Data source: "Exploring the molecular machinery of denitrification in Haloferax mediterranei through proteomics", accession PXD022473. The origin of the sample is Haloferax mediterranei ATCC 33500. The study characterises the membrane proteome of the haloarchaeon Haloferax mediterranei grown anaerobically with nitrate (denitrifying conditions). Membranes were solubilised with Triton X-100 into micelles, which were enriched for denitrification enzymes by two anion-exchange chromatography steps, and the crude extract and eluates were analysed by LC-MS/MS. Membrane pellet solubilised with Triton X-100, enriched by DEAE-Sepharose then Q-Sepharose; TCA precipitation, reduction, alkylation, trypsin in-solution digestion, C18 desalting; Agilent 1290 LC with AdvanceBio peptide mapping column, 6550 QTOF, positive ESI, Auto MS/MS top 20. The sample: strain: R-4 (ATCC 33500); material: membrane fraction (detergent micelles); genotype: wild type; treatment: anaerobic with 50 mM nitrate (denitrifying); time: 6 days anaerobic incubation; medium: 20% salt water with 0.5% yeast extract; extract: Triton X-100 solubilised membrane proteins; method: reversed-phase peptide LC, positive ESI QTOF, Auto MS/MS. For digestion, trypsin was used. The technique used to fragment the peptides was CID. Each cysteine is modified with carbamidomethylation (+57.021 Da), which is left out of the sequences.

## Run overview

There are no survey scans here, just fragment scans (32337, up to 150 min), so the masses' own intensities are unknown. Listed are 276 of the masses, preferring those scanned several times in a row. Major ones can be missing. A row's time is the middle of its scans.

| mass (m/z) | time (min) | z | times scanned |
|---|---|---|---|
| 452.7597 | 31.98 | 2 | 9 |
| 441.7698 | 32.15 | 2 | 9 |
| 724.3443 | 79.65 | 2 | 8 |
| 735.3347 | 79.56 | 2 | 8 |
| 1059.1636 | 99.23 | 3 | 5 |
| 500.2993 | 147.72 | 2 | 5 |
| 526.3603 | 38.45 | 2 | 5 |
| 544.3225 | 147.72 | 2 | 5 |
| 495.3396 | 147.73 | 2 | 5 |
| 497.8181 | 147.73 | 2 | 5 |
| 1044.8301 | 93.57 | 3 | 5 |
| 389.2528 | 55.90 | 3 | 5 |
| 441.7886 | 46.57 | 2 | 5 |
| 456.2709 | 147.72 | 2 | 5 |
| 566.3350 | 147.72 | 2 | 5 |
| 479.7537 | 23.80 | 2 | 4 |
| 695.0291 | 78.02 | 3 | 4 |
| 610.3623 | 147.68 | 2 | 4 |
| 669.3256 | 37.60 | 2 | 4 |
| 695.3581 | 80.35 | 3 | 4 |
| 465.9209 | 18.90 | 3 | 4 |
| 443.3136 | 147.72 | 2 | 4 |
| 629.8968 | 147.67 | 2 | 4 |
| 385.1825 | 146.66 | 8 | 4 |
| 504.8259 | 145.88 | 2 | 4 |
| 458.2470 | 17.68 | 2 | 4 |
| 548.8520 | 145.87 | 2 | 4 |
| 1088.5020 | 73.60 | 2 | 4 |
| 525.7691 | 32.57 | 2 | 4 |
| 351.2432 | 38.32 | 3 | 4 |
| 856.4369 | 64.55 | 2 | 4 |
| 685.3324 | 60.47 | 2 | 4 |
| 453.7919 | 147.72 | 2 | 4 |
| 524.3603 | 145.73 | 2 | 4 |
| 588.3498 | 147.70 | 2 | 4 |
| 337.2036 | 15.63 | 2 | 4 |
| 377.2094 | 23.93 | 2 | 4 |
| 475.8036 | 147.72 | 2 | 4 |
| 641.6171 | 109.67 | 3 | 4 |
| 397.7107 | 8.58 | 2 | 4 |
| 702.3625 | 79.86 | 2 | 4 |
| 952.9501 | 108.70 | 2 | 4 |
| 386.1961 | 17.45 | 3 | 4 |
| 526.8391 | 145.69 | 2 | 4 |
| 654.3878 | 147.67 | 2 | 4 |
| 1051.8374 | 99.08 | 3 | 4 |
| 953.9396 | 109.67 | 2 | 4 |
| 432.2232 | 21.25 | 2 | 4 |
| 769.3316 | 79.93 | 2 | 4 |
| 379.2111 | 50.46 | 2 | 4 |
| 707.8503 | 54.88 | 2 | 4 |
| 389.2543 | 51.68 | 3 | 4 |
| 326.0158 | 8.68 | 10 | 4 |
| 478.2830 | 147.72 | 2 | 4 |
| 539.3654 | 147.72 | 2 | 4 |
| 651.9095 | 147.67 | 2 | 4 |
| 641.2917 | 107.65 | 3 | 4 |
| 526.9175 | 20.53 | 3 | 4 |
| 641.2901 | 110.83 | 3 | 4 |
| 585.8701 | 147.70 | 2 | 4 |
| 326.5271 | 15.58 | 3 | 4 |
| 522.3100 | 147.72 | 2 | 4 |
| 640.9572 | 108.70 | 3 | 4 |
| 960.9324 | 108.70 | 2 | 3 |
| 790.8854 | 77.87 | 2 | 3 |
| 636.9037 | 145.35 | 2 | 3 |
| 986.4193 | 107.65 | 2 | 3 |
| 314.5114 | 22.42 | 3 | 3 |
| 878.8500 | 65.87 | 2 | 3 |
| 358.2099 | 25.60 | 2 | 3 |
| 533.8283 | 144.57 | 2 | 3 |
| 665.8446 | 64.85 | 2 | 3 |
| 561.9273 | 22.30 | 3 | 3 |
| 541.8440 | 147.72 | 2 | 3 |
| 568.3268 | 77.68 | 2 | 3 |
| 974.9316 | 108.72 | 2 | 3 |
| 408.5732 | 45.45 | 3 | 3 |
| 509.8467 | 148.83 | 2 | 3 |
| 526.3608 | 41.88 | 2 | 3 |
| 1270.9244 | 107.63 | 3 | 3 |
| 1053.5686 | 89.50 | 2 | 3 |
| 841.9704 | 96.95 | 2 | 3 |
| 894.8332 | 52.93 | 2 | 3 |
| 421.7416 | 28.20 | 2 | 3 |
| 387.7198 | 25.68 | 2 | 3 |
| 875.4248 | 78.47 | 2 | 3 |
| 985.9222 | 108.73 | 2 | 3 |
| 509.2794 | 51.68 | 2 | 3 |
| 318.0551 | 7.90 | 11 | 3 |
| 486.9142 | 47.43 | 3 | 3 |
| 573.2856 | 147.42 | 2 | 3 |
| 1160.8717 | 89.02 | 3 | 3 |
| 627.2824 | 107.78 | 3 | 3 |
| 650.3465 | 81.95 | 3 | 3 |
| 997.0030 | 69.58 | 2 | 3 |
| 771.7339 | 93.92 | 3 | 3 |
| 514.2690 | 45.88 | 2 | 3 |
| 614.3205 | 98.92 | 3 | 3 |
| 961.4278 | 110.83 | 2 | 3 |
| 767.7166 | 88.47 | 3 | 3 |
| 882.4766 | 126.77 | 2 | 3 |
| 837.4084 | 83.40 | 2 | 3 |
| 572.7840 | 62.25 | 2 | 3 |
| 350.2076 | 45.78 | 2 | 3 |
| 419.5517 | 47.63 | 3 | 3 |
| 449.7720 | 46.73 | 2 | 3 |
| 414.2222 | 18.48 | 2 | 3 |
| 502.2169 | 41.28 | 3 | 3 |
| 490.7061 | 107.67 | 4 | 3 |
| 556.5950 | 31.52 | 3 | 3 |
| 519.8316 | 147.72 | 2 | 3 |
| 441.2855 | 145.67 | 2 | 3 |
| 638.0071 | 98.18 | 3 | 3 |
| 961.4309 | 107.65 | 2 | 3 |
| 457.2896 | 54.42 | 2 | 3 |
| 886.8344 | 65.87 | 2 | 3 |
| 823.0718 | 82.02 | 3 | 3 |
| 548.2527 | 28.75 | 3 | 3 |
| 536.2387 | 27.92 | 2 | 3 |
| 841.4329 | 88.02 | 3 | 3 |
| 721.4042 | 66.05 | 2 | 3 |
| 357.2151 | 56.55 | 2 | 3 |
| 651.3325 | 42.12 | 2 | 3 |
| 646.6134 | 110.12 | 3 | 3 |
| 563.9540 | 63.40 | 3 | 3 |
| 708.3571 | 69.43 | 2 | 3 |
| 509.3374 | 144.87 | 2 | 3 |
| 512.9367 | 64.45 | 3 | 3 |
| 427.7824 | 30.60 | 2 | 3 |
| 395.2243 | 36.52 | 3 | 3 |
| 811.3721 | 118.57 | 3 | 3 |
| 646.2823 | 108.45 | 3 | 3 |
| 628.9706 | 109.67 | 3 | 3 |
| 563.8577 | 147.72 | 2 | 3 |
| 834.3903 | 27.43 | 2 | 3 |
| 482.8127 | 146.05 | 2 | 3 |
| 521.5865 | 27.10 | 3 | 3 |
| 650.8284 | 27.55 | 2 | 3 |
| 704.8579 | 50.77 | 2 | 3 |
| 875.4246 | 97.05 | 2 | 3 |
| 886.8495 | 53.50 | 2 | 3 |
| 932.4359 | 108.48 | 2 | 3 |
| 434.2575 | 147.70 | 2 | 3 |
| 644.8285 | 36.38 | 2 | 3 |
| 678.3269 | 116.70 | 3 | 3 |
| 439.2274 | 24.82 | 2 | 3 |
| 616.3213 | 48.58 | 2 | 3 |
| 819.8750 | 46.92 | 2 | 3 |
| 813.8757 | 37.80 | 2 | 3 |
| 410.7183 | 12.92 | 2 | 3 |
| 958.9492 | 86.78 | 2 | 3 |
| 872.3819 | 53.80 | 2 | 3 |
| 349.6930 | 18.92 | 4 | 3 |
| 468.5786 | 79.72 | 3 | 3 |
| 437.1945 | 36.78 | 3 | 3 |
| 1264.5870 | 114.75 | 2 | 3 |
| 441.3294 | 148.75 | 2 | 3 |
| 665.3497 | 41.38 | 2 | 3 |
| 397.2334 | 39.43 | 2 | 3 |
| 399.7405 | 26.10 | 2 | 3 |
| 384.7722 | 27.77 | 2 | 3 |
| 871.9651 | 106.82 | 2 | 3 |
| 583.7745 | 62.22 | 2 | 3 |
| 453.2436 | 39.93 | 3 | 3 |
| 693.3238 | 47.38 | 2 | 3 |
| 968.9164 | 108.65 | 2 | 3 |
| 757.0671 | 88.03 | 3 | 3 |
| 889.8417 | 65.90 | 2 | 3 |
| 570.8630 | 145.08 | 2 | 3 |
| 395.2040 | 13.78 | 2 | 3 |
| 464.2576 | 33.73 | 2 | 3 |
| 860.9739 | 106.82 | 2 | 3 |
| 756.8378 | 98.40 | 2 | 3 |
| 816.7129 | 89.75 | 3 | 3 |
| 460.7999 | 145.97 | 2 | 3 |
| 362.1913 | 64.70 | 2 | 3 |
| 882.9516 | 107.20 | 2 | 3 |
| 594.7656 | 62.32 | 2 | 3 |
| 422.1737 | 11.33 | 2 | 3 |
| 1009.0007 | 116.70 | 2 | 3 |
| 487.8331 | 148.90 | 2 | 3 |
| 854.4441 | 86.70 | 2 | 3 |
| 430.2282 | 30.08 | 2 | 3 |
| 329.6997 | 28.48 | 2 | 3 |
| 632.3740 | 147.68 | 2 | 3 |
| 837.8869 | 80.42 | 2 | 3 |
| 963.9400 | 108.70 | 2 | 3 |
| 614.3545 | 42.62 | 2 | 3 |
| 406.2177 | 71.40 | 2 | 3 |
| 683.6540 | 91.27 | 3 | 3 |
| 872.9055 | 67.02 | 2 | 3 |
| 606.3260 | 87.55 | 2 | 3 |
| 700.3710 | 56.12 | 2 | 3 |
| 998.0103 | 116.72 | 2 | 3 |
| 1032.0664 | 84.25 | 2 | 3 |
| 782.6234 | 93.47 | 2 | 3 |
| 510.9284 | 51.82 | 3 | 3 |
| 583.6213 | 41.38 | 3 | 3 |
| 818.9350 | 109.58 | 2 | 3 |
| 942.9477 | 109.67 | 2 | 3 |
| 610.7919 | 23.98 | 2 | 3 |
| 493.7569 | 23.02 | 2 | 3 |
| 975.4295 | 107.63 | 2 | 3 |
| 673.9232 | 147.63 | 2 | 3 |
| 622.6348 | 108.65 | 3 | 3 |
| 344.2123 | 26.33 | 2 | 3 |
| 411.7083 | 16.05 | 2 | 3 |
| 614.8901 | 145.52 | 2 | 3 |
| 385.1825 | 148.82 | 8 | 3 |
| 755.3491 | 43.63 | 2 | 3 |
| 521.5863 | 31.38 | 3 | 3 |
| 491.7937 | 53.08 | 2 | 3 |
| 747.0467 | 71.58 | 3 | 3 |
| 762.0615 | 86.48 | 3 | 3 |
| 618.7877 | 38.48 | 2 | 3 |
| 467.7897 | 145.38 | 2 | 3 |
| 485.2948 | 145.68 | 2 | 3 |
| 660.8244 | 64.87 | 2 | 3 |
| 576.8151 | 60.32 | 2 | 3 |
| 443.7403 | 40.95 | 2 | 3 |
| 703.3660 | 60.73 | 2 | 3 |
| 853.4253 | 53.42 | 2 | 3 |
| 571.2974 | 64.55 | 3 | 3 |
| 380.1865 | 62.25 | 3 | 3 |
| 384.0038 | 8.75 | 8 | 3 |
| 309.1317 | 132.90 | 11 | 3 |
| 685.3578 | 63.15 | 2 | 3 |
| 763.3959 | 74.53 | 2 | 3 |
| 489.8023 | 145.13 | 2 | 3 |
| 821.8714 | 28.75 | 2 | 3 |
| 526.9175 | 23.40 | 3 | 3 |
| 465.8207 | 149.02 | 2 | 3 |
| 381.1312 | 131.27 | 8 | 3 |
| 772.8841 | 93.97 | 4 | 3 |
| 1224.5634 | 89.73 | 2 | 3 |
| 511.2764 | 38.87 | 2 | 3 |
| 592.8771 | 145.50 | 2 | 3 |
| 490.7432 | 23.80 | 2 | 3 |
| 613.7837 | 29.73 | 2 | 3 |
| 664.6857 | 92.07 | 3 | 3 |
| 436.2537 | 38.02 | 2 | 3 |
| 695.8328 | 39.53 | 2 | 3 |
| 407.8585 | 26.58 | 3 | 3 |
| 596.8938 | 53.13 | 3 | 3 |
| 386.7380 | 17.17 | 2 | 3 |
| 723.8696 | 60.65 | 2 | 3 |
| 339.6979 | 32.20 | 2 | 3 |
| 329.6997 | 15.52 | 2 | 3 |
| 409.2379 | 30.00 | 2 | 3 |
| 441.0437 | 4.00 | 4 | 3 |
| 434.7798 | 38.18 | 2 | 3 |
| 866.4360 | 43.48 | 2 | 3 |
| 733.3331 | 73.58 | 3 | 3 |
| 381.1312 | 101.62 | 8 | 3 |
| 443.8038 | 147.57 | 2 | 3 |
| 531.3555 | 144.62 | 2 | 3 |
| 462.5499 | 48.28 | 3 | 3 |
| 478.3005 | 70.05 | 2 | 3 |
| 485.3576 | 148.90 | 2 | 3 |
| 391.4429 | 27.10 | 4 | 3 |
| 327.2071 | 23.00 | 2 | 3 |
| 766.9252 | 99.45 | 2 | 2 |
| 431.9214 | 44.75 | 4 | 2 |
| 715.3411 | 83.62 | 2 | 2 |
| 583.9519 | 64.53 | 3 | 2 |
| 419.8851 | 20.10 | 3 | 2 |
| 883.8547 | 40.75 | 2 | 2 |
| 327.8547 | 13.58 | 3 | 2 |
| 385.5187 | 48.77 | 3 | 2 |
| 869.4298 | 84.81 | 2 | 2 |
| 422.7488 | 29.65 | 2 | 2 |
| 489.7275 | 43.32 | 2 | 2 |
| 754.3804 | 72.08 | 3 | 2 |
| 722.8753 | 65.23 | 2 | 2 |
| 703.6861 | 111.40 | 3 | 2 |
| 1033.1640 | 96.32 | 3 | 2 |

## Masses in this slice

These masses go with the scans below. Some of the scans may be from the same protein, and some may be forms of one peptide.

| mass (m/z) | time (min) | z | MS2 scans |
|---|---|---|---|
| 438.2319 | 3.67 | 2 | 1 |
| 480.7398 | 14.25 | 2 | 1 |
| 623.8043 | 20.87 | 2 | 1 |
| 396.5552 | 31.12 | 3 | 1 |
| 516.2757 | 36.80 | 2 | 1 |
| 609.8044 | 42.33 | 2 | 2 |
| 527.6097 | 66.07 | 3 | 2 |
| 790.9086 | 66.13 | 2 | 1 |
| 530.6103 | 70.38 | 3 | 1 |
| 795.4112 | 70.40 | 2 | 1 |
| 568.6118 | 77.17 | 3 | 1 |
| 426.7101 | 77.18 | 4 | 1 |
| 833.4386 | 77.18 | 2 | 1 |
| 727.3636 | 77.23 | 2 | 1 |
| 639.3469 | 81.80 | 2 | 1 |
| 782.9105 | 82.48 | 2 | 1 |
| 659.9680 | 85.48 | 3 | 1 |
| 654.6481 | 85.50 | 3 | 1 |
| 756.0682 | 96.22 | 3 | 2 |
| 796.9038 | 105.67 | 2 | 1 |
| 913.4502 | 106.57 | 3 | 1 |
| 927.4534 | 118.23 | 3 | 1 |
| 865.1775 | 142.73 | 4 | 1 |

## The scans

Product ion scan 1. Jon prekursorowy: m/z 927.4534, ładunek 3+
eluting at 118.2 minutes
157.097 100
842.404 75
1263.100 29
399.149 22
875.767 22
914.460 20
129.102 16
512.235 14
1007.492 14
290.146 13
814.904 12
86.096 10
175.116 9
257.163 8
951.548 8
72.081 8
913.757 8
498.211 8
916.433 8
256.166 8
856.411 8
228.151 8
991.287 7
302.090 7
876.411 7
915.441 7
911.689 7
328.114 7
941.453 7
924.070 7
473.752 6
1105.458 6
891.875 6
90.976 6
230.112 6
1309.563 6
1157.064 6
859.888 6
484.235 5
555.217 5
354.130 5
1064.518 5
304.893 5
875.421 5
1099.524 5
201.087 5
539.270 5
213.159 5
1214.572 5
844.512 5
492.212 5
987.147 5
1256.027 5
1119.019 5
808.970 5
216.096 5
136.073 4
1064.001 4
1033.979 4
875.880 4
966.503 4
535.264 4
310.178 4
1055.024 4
Peptide: [Carbamyl]-IVPDDALGEPLEEIRTEVNELDDR
Assignment confidence: 35%
Peak assignments: Imm-V (72.081) | Imm-L/I (86.096) | a1 (129.102) | b1 (157.097) | y1 (175.116) | b2 (256.166) | y2 (290.146) | int PDD (328.114) | int PDDA (399.149) | int PDDAL (512.235) | y7-H2O (842.404) | y15++ (914.460) | y17++ (1007.492) | y18-H2O++ (1055.024) | y20++ (1157.064) | y21++ (1214.572) | y22++ (1263.100)

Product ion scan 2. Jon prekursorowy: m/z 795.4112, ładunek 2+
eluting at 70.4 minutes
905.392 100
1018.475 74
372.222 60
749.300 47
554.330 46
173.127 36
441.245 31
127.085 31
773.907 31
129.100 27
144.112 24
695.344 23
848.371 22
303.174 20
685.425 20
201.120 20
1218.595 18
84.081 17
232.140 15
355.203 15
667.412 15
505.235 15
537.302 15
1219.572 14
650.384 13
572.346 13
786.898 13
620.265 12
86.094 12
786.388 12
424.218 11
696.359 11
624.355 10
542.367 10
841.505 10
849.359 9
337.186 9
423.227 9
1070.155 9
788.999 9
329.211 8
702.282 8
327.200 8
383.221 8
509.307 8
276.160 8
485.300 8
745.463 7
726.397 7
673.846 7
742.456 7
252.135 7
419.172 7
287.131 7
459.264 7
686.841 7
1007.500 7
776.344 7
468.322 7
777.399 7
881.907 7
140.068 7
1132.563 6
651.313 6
Peptide: SLK[Carbamyl]SILGVEDSDAGR
Assignment confidence: 70%
Alternative assignments: [Carbamyl]-SLKSILGVEDSDAGR (confidence 20%)
Peak assignments for the first candidate: Imm-L/I (86.094) | a2 (173.127) | b2 (201.120) | y2 (232.140) | y3 (303.174) | b3-NH3 (355.203) | b3 (372.222) | b4-H2O (441.245) | b4 (459.264) | y5 (505.235) | b5-H2O (554.330) | b5 (572.346) | y6 (620.265) | b6-H2O (667.412) | b6 (685.425) | y13-NH3++ (686.841) | y13++ (695.344) | b7 (742.456) | y7 (749.300) | p-NH3++ (786.898) | b8 (841.505) | y8 (848.371) | y9 (905.392) | y10 (1018.475) | y12 (1218.595)

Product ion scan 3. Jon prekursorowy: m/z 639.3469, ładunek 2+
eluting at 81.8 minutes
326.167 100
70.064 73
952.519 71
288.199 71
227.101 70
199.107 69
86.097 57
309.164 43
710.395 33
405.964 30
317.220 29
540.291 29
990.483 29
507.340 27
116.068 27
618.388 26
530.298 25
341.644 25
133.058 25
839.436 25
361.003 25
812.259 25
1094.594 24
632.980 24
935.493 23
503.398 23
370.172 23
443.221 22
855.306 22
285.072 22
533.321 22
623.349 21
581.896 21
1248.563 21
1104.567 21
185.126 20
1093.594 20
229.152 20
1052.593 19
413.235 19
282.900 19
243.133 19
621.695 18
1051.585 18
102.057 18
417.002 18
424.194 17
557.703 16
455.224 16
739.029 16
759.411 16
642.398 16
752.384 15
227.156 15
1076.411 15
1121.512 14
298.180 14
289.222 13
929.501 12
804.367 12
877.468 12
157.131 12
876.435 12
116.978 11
Peptide: PEVIEAVHDLR
Assignment confidence: 99%
Peak assignments: Imm-P (70.064) | Imm-L/I (86.097) | a2 (199.107) | b2 (227.101) | int IE (243.133) | y2 (288.199) | a3 (298.180) | b3 (326.167) | int VIEA (413.235) | y4 (540.291) | y6 (710.395) | y7 (839.436) | y8-NH3 (935.493) | y8 (952.519) | b9 (990.483) | y9 (1051.585) | y9 M+1 (1052.593)

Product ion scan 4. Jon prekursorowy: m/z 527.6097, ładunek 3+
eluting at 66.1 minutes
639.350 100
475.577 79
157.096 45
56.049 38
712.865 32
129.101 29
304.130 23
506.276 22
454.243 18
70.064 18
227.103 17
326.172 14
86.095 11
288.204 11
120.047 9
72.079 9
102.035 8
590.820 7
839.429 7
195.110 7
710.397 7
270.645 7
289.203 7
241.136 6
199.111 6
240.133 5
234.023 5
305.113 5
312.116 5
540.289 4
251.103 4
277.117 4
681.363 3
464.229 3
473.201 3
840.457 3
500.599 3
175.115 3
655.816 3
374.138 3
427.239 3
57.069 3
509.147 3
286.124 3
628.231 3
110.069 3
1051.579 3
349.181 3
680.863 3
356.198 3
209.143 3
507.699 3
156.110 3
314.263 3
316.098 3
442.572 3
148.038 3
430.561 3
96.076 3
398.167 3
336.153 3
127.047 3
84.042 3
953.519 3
Compared with scan 3, this peptide measures about 303.13 Da heavier. The peaks in common include that scan's y2, y4, y6, y7 and y9.
Peptide: GVM[Oxidation]PEVIEAVHDLR
Assignment confidence: 99%
Peak assignments: Imm-P (70.064) | Imm-V (72.079) | Imm-L/I (86.095) | Imm-H (110.069) | a2 (129.101) | b2 (157.096) | y1 (175.115) | int PE (227.103) | b3-CH4SO (240.133) | y4++ (270.645) | b3-H2O (286.124) | y2 (288.204) | b3 (304.130) | int M[Oxidation]PE (374.138) | int VM[Oxidation]PE (473.201) | y12+++ (475.577) | p-CH4SO+++ (506.276) | y4 (540.289) | y10++ (590.820) | y5 (639.350) | y12-CH4SO++ (680.863) | y12-CH4SO++ M+1 (681.363) | y6 (710.397) | y12++ (712.865) | y7 (839.429) | y9 (1051.579)

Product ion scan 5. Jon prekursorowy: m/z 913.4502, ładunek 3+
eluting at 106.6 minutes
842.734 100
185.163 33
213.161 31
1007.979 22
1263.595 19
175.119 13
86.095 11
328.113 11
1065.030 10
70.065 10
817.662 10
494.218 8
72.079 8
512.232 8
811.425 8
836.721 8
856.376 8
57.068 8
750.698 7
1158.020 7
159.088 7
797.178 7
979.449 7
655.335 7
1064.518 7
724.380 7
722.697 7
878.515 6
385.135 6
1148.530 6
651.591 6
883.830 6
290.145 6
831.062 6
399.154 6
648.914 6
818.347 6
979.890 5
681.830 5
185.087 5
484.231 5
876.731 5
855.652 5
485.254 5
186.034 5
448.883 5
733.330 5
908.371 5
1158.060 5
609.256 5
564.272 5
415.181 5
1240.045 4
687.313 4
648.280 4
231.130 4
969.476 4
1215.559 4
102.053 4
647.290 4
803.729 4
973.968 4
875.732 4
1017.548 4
Peptide: IVPDDALGEPLEEIRTEVN[Deamidated]ELDDR
Assignment confidence: 70%
Peak assignments: Imm-P (70.065) | Imm-V (72.079) | Imm-L/I (86.095) | Imm-E (102.053) | y1 (175.119) | a2 (185.163) | b2 (213.161) | y2 (290.145) | int PDD (328.113) | int DDAL (415.181) | int PDDAL (512.232) | y5 (647.290) | b7 (724.380) | y22+++ (842.734) | y17++ (1007.979) | y18++ (1064.518) | y20-H2O++ (1148.530) | y22++ (1263.595)

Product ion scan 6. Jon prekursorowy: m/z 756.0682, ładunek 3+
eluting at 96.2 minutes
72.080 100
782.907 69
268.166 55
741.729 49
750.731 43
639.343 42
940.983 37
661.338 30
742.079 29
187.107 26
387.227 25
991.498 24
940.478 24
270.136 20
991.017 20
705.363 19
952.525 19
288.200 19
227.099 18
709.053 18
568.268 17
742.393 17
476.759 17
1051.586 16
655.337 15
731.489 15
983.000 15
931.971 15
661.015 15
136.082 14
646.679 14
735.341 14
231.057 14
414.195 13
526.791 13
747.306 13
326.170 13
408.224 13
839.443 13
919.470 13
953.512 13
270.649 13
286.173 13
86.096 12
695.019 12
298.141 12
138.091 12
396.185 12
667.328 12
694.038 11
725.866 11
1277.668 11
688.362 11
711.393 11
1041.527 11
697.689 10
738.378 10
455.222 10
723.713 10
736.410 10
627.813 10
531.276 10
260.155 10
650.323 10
Compared with scan 3, this peptide measures about 988.50 Da heavier. The peaks in common include that scan's y2, y7, y8 and y9.
Peptide: VSVTGSK[Carbamyl]GVMPEVIEAVHDLR
Assignment confidence: 90%
Peak assignments: Imm-V (72.080) | Imm-L/I (86.096) | b2 (187.107) | b3-H2O (268.166) | y4++ (270.649) | b3 (286.173) | y2 (288.200) | int PEV (326.170) | b4 (387.227) | y8++ (476.759) | b6 (531.276) | y11++ (639.343) | b14-H2O++ (705.363) | y14++ (782.907) | y7 (839.443) | y17-NH3++ (931.971) | y17++ (940.478) | y17++ M+1 (940.983) | y8 (952.525) | y18++ (991.017) | y9 (1051.586) | y11 (1277.668)

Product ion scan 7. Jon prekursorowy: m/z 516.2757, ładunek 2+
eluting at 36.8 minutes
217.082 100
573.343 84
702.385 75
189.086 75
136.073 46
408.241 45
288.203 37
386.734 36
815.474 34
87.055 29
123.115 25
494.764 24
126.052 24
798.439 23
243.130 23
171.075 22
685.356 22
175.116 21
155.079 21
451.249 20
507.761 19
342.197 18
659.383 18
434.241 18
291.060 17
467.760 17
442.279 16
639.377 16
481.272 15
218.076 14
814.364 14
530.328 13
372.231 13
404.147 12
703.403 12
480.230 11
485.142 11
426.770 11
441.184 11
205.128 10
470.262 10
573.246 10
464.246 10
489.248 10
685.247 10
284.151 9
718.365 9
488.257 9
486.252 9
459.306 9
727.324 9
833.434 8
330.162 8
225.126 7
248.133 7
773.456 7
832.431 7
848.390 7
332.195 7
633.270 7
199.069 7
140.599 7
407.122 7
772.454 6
Peptide: SELENK[Carbamyl]LR
Assignment confidence: 90%
Peak assignments: Imm-N (87.055) | y1 (175.116) | a2 (189.086) | b2-H2O (199.069) | b2 (217.082) | y2 (288.203) | b3 (330.162) | y6++ (408.241) | y3-NH3 (442.279) | y3 (459.306) | y7-NH3++ (464.246) | p-NH3++ (507.761) | b5 (573.246) | y4 (573.343) | y5-NH3 (685.356) | y5 (702.385) | b6-NH3 (727.324) | y6-NH3 (798.439) | y6 (815.474)

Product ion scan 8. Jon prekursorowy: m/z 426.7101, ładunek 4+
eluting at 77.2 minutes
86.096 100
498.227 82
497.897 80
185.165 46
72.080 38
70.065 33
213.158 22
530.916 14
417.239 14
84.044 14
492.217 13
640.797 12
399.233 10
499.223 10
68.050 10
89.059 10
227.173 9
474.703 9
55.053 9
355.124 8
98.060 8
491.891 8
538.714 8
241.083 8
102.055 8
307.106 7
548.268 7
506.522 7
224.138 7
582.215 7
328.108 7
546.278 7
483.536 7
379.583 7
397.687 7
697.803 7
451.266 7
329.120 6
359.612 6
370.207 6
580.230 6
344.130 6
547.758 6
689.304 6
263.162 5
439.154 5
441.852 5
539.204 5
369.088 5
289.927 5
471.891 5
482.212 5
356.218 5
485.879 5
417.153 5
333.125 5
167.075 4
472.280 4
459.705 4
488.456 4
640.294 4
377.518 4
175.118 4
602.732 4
Peptide: IVPDDALGEPLEEIR plus a calcium ion in place of two protons (+37.947 Da), site not determined
Assignment confidence: 35%
Peak assignments: Imm-P (70.065) | Imm-V (72.080) | Imm-E-H2O (84.044) | Imm-L/I (86.096) | Imm-E (102.055) | y1 (175.118) | a2 (185.165) | b2 (213.158) | int PDD (328.108) | y6-NH3++ (370.207) | y3-H2O (399.233) | y3 (417.239) | y8-NH3++ (482.212) | y4 (546.278) | y11++ (640.294) | y12-NH3++ (689.304) | y12++ (697.803)

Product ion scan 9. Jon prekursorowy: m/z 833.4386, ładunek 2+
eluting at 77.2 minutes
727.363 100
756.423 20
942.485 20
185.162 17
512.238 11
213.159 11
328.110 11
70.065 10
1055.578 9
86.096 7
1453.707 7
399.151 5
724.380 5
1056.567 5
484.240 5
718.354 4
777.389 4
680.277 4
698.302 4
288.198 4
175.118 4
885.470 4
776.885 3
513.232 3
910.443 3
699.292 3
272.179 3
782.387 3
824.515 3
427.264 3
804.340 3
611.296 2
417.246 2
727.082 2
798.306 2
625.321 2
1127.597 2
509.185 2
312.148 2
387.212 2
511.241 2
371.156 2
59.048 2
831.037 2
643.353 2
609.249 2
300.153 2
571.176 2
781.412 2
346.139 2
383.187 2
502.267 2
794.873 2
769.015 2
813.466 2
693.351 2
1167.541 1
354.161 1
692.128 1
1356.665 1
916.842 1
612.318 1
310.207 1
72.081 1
Peptide: IVPDDALGEPLEEIR
Assignment confidence: 99%
Peak assignments: Imm-P (70.065) | Imm-V (72.081) | Imm-L/I (86.096) | y1 (175.118) | a2 (185.162) | b2 (213.159) | y2 (288.198) | int DAL (300.153) | b3 (310.207) | int PDD (328.110) | int PDDA (399.151) | y3 (417.246) | b6 (611.296) | y11-H2O++ (612.318) | y13-H2O++ (718.354) | b7 (724.380) | y13++ (727.363) | y6 (756.423) | y14++ (776.885) | y14++ M+1 (777.389) | b8 (781.412) | y7 (885.470) | b9 (910.443) | y8 (942.485) | y9 (1055.578) | y12 (1356.665) | y13 (1453.707)

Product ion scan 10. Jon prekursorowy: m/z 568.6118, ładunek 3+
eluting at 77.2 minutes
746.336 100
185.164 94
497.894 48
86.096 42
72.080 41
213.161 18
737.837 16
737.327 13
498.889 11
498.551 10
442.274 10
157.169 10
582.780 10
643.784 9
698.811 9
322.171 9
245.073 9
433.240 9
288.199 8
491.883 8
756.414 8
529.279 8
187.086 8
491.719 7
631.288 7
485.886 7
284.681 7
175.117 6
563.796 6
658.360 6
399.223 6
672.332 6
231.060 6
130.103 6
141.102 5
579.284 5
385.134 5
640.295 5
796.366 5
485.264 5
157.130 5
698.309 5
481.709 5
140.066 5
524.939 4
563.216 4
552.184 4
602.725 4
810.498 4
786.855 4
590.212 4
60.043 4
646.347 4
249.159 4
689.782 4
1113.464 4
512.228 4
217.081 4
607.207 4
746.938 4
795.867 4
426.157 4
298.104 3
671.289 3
Compared with scan 9, the neutral mass is about 37.95 Da heavier. Recurring here: scan 9's b2, y1, y2 and y6. Shifted by that mass, divided by the ion's charge: that scan's y13++ to 746.336, y14++ to 795.867.
Peptide: IVPDDALGEPLEEIR, carrying a calcium ion in place of two protons (+37.947 Da) at an undetermined site
Assignment confidence: 90%
Peak assignments: Imm-V (72.080) | Imm-L/I (86.096) | y1 (175.117) | a2 (185.164) | b2 (213.161) | int DD (231.060) | y2 (288.199) | y8-H2O++ (481.709) | y13+++ (497.894) | y10++ (582.780) | y11-H2O++ (631.288) | y11++ (640.295) | y13-H2O++ (737.327) | y13-NH3++ (737.837) | y13++ (746.336) | y6 (756.414) | y14-H2O++ (786.855) | y14++ (795.867) | y14++ M+1 (796.366)

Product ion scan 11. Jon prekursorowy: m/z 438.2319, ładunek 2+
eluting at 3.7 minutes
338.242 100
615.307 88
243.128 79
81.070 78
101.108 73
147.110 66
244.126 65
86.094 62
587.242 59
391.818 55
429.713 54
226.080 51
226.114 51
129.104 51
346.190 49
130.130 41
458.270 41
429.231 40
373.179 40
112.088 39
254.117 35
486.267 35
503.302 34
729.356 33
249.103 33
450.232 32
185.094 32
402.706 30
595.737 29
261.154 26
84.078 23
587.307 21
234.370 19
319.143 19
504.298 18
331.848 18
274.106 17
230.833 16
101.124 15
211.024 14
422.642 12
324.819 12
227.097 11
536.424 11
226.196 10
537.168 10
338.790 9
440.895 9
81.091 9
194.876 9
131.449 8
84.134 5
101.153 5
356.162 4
Peptide: RSELENK
Assignment confidence: 65%
Peak assignments: Imm-L/I (86.094) | Imm-K (101.108) | y2-NH3 (244.126) | y2 (261.154) | b3-NH3 (356.162) | b3 (373.179) | p-H2O++ (429.231) | p-NH3++ (429.713) | a4 (458.270) | b4 (486.267) | b5 (615.307) | b6 (729.356)

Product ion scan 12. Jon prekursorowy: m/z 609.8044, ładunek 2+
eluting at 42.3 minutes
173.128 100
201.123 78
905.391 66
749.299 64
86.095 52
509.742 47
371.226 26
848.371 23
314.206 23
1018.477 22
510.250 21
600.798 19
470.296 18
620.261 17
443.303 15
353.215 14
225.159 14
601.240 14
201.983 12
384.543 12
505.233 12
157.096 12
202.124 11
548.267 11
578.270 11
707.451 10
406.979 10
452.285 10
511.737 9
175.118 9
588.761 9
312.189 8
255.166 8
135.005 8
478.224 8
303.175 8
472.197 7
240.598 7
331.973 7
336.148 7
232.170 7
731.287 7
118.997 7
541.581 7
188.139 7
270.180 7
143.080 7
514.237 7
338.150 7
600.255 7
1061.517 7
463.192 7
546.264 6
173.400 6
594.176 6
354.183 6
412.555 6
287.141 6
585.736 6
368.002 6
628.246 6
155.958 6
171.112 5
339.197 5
Peptide: SILGVEDSDAGR
Assignment confidence: 99%
Peak assignments: Imm-L/I (86.095) | int GV (157.096) | int LG (171.112) | a2 (173.128) | y1 (175.118) | b2 (201.123) | int LGV (270.180) | y3 (303.175) | b3 (314.206) | b4-H2O (353.215) | b4 (371.226) | b5-H2O (452.285) | b5 (470.296) | y5 (505.233) | y10++ (509.742) | p-H2O++ (600.798) | y6 (620.261) | y7-H2O (731.287) | y7 (749.299) | y8 (848.371) | y9 (905.391) | y10 (1018.477)

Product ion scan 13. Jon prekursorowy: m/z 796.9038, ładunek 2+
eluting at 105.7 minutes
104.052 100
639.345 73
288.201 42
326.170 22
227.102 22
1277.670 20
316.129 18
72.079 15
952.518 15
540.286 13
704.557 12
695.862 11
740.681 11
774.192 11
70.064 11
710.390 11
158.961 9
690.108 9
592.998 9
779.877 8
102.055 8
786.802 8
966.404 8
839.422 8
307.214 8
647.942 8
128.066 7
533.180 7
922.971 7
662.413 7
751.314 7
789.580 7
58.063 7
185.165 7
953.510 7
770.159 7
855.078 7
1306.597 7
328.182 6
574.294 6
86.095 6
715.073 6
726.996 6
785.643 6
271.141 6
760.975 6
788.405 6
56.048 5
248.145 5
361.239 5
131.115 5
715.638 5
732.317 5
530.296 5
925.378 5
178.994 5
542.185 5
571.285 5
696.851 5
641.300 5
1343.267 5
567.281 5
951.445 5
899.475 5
Compared with scan 4, the neutral mass is about 11.99 Da heavier. The peaks in common include that scan's y2, y4, y5, y6 and y7.
Peptide: [Formyl]-GVMPEVIEAVHDLR
Assignment confidence: 85%
Peak assignments: Imm-P (70.064) | Imm-V (72.079) | Imm-L/I (86.095) | Imm-E (102.055) | Imm-M (104.052) | int PE (227.102) | y2 (288.201) | b3 (316.129) | int PEV (326.170) | y4 (540.286) | y5 (639.345) | b6 (641.300) | y12-H2O++ (695.862) | y6 (710.390) | p-NH3++ (788.405) | y7 (839.422) | y8 (952.518) | y11 (1277.670)

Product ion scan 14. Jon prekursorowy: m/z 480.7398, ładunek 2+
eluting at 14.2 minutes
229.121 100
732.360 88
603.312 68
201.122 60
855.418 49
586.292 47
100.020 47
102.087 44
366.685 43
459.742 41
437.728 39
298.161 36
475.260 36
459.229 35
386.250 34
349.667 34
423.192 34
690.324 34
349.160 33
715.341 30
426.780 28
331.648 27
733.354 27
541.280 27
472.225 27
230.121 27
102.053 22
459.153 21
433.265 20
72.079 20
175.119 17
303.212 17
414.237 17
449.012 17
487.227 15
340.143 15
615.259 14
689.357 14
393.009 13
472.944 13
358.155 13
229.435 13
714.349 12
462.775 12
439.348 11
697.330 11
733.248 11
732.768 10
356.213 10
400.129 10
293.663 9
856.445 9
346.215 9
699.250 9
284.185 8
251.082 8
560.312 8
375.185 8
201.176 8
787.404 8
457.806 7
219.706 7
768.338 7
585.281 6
Peptide: DLEQEK[Carbamyl]R
Assignment confidence: 85%
Peak assignments: Imm-E (102.053) | y1 (175.119) | a2 (201.122) | b2 (229.121) | y2 (346.215) | b3 (358.155) | y5++ (366.685) | p-NH3++ (472.225) | y3 (475.260) | y4-NH3 (586.292) | y4 (603.312) | b5 (615.259) | y5-H2O (714.349) | y5-NH3 (715.341) | y5 (732.360) | b6-H2O (768.338)

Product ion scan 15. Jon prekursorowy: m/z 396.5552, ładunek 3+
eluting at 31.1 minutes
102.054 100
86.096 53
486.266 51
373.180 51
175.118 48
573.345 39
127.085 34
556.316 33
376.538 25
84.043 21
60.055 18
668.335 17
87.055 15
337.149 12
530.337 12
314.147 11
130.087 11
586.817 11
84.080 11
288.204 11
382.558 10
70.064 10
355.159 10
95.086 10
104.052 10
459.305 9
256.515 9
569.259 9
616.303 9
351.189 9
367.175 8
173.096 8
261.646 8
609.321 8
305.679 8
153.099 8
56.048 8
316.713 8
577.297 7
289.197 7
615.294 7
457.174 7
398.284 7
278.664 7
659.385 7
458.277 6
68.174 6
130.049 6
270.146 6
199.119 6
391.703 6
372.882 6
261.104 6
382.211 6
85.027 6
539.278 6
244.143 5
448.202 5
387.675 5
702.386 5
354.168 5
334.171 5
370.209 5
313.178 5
Compared with scan 7, the neutral mass is about 156.11 Da heavier. Recurring here: that scan's y1, y2, y3, y4 and y5. Shifted by that mass: scan 7's b2 to 373.180 (b3 here), b3 to 486.266 (b4 here).
Peptide: RSELENK[Carbamyl]LR
Assignment confidence: 90%
Peak assignments: Imm-E-H2O (84.043) | Imm-L/I (86.096) | Imm-N (87.055) | Imm-E (102.054) | y1 (175.118) | b2 (244.143) | y4-NH3++ (278.664) | y2 (288.204) | b3 (373.180) | y3 (459.305) | b4 (486.266) | y4-NH3 (556.316) | y4 (573.345) | y5 (702.386)

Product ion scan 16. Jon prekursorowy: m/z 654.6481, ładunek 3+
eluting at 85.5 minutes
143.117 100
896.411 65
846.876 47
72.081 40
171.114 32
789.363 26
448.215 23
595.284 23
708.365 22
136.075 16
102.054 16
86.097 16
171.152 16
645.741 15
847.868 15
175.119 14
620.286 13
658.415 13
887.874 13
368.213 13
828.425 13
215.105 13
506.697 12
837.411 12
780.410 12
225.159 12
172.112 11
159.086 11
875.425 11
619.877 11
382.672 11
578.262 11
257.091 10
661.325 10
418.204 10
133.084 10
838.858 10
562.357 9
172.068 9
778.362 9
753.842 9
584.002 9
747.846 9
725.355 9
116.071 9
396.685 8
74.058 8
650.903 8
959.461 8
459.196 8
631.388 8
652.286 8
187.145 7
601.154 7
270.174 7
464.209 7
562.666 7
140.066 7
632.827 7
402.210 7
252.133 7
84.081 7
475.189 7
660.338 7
Peptide: AVVDAGEINAYEIFSGER with a sodium ion in place of a proton (+21.982 Da) (unlocalised)
Assignment confidence: 90%
Peak assignments: Imm-V (72.081) | Imm-L/I (86.097) | Imm-E (102.054) | Imm-Y (136.075) | a2 (143.117) | b2 (171.114) | y1 (175.119) | y4 (448.215) | y5-NH3 (578.262) | y5 (595.284) | y6 (708.365) | y13++ (753.842) | y14++ (789.363) | y7 (837.411) | y15++ (846.876) | y16++ (896.411)

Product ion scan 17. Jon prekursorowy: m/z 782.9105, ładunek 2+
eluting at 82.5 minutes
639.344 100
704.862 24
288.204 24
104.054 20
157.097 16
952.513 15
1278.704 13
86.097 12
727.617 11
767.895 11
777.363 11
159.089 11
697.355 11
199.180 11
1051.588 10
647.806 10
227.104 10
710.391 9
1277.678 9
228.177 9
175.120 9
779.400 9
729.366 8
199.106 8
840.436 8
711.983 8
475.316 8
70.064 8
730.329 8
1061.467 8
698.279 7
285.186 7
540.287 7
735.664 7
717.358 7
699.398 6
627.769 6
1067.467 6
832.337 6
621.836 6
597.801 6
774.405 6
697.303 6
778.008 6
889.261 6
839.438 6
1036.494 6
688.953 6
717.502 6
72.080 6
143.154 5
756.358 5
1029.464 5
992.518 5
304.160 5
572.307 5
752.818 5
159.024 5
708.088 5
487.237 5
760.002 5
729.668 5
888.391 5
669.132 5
Relative to scan 4, this peptide measures about 16.00 Da lighter. Shared peaks include that scan's b2, y1, y2, y4, y6, y7 and y9. Shifted by that mass, divided by the ion's charge: that scan's y12++ to 704.862.
Peptide: GVMPEVIEAVHDLR
Assignment confidence: 95%
Peak assignments: Imm-P (70.064) | Imm-V (72.080) | Imm-L/I (86.097) | Imm-M (104.054) | b2 (157.097) | y1 (175.120) | int PE-CO (199.106) | int PE (227.104) | y2 (288.204) | y4 (540.287) | y11++ (639.344) | y12++ (704.862) | y6 (710.391) | p-NH3++ (774.405) | y7 (839.438) | y8 (952.513) | y9 (1051.588) | y11 (1277.678)

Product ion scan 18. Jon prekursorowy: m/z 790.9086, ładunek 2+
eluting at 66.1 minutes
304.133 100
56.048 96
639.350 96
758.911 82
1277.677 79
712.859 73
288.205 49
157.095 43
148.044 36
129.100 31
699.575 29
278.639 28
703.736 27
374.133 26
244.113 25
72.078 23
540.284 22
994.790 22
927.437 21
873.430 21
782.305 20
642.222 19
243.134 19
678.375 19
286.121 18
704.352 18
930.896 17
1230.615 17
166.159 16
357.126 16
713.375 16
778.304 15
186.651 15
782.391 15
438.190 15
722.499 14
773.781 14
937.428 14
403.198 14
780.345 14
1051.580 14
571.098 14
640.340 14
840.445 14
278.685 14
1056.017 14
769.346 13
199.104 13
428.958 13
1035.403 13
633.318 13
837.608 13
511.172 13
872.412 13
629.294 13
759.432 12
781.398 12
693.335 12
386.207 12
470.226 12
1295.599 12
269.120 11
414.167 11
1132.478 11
The same neutral mass as scan 4, at another charge and at about the same time. Shared peaks include scan 4's b2, b3, y2, y4, y5, y9 and y12++.
Peptide: GVM[Oxidation]PEVIEAVHDLR
Assignment confidence: 99%
Peak assignments: a2 (129.100) | b2 (157.095) | b3-H2O (286.121) | y2 (288.205) | b3 (304.133) | int M[Oxidation]PE (374.133) | y3-NH3 (386.207) | y4 (540.284) | b6 (629.294) | y5 (639.350) | b7-CH4SO (678.375) | y12-NH3++ (704.352) | y12++ (712.859) | p-NH3++ (782.391) | y9 (1051.580) | y11 (1277.677)

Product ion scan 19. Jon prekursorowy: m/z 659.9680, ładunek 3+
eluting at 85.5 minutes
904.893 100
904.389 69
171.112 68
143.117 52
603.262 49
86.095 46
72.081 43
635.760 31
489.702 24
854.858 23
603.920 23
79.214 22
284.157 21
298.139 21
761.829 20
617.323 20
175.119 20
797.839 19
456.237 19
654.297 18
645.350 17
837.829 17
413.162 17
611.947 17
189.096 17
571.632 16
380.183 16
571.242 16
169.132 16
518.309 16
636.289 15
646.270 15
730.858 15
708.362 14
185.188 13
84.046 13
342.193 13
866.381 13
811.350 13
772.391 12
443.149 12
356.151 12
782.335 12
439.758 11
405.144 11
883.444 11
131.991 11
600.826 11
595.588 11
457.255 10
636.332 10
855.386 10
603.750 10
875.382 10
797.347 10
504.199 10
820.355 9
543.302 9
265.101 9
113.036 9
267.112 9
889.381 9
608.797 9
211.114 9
Peptide: none found

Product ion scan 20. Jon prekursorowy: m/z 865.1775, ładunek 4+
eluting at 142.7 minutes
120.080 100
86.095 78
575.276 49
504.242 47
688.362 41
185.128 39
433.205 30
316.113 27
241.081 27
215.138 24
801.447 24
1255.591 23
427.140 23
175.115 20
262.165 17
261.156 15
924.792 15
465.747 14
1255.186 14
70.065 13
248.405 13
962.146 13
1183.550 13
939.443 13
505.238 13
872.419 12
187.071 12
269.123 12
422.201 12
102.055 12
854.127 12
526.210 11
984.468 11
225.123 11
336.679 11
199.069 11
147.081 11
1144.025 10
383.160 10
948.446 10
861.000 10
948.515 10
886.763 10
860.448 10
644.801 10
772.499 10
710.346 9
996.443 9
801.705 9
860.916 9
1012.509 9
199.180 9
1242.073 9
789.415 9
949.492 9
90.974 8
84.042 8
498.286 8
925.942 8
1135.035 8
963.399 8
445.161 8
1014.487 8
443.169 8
Peptide: ELESK[Carbamyl]LETVESELHDIAVEEGEFLLAAEER
Assignment confidence: 30%
Peak assignments: Imm-L/I (86.095) | a1 (102.055) | Imm-F (120.080) | int IA (185.128) | int EG (187.071) | a2 (215.138) | b2-H2O (225.123) | int EEG (316.113) | y3 (433.205) | y4 (504.242) | y5 (575.276) | y6 (688.362) | y7 (801.447) | p-NH3++++ (860.916) | y8 (948.515) | y18-NH3++ (1012.509) | b22++ (1255.591)

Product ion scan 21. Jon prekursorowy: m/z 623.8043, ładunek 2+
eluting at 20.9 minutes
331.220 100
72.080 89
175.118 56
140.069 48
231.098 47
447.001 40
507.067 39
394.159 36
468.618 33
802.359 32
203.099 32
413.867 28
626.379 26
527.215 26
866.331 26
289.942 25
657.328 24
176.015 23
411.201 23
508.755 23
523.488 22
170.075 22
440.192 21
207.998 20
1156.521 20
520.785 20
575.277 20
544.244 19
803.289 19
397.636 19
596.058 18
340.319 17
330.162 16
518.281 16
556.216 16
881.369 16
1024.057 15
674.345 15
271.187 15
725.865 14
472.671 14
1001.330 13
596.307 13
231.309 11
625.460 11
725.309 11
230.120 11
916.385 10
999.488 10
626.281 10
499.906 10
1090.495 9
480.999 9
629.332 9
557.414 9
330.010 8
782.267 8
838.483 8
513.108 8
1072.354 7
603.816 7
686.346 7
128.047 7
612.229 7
Peptide: TEVNELDDRR
Assignment confidence: 99%
Peak assignments: Imm-V (72.080) | y1 (175.118) | a2 (203.099) | b2 (231.098) | b3 (330.162) | y2 (331.220) | y8++ (508.755) | y4-NH3 (544.244) | b5-NH3 (556.216) | y5-NH3 (657.328) | y5 (674.345) | b6 (686.346) | b8 (916.385) | y8-NH3 (999.488)

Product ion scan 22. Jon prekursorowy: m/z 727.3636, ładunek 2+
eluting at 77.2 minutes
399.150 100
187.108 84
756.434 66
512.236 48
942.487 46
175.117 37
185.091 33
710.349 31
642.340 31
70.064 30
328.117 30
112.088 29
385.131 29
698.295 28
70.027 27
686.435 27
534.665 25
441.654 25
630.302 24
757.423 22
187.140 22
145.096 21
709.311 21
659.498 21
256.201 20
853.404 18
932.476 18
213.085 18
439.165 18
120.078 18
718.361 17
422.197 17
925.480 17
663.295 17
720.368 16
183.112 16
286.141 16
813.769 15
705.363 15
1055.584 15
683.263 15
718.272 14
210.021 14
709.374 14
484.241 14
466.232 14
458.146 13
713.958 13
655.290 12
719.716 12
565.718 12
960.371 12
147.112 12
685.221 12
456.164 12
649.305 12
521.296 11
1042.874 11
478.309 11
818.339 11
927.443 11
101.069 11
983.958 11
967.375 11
Compared with scan 9, this peptide measures about 212.15 Da lighter. Shared peaks include scan 9's y1, y6, y8 and y9. Shifted by that mass: that scan's b6 to 399.150 (b4 here), b7 to 512.236 (b5 here), b9 to 698.295 (b7 here).
Peptide: PDDALGEPLEEIR
Assignment confidence: 99%
Peak assignments: Imm-P (70.064) | Imm-R-NH3 (112.088) | y1 (175.117) | a2 (185.091) | b2 (213.085) | b3 (328.117) | b4 (399.150) | a5 (484.241) | b5 (512.236) | y5-NH3 (642.340) | b7 (698.295) | p-H2O++ (718.361) | y6 (756.434) | y8-NH3 (925.480) | y8 (942.487) | y9 (1055.584)

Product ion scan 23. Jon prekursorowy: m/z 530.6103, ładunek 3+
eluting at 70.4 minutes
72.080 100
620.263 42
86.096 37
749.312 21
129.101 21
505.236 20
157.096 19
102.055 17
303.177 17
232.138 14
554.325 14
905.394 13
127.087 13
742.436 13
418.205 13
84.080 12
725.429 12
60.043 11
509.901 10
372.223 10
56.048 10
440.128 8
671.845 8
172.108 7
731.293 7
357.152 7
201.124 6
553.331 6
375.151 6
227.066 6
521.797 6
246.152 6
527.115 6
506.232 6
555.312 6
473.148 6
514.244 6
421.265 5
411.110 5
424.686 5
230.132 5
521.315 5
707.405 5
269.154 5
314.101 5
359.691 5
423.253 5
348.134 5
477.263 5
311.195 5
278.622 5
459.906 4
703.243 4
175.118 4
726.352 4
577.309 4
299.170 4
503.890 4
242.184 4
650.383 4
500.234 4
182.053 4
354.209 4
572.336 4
Against scan 12, the neutral mass is about 371.21 Da heavier. The peaks in common include that scan's b2, y1, y3, y5, y6, y7 and y9. Moved by the same mass: that scan's b4 to 742.436 (b7 here).
Peptide: SLK[Carbamyl]SILGVEDSDAGR
Assignment confidence: 80%
Alternative assignments: [Carbamyl]-SLKSILGVEDSDAGR (confidence 10%)
Peak assignments for the first candidate: Imm-V (72.080) | Imm-L/I (86.096) | Imm-E (102.055) | int GV-CO (129.101) | int GV (157.096) | y1 (175.118) | b2 (201.124) | b4++ (230.132) | y2 (232.138) | y3 (303.177) | b3-H2O (354.209) | b3 (372.223) | y7++ (375.151) | y4 (418.205) | b8++ (421.265) | y8++ (424.686) | b9-NH3++ (477.263) | y5 (505.236) | b5-H2O (554.325) | b5-NH3 (555.312) | b5 (572.336) | y6 (620.263) | b7-NH3 (725.429) | y7-H2O (731.293) | b7 (742.436) | y7 (749.312) | y9 (905.394)

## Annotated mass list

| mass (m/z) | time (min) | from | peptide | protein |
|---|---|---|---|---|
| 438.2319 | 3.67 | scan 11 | RSELENK (uncertain) | atpI, if the peptide is right |
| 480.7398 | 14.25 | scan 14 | DLEQEK[Carbamyl]R | atpI |
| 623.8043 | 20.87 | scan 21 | TEVNELDDRR | atpI |
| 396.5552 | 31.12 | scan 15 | RSELENK[Carbamyl]LR | atpI |
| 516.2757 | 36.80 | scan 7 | SELENK[Carbamyl]LR | atpI |
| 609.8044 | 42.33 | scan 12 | SILGVEDSDAGR | atpI |
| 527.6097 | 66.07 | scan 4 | GVM[Oxidation]PEVIEAVHDLR | atpI |
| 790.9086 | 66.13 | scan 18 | GVM[Oxidation]PEVIEAVHDLR | atpI |
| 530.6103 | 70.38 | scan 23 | SLK[Carbamyl]SILGVEDSDAGR (site uncertain) | atpI |
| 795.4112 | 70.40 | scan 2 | SLK[Carbamyl]SILGVEDSDAGR (site uncertain) | atpI |
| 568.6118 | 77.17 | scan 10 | IVPDDALGEPLEEIR and a calcium ion in place of two protons (+37.947 Da), position not fixed by the fragments | atpI |
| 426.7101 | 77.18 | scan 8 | IVPDDALGEPLEEIR + a calcium ion in place of two protons (+37.947 Da) (site open) (only a guess) | atpI, if the peptide is right |
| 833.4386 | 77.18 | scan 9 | IVPDDALGEPLEEIR | atpI |
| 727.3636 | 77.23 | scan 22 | PDDALGEPLEEIR | atpI |
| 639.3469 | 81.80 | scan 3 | PEVIEAVHDLR | atpI |
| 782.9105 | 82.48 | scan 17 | GVMPEVIEAVHDLR | atpI |
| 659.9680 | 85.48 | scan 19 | unlabelled | - |
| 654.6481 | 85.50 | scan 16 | AVVDAGEINAYEIFSGER with a sodium ion in place of a proton (+21.982 Da); the site is not settled | atpI |
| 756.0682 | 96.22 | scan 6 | VSVTGSK[Carbamyl]GVMPEVIEAVHDLR | atpI |
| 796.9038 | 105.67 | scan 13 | [Formyl]-GVMPEVIEAVHDLR | atpI |
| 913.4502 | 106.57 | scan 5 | IVPDDALGEPLEEIRTEVN[Deamidated]ELDDR (uncertain) | atpI, if the peptide is right |
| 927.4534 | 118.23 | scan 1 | [Carbamyl]-IVPDDALGEPLEEIRTEVNELDDR (only a guess) | atpI, if the peptide is right |
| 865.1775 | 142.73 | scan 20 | ELESK[Carbamyl]LETVESELHDIAVEEGEFLLAAEER (only a guess) | atpI, if the peptide is right |

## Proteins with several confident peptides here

- Scans 2, 3, 4, 6, 7, 9, 10, 12, 13, 14, 15, 16, 17, 18, 21, 22 and 23: 12 peptides of A-type ATP synthase subunit I (atpI, I3R1C6). These scans cover residues 10-30, 68-82, 85-117, 160-177 and 221-227 of its 729 residues. Scans 1, 5, 8, 11 and 20 may belong here too.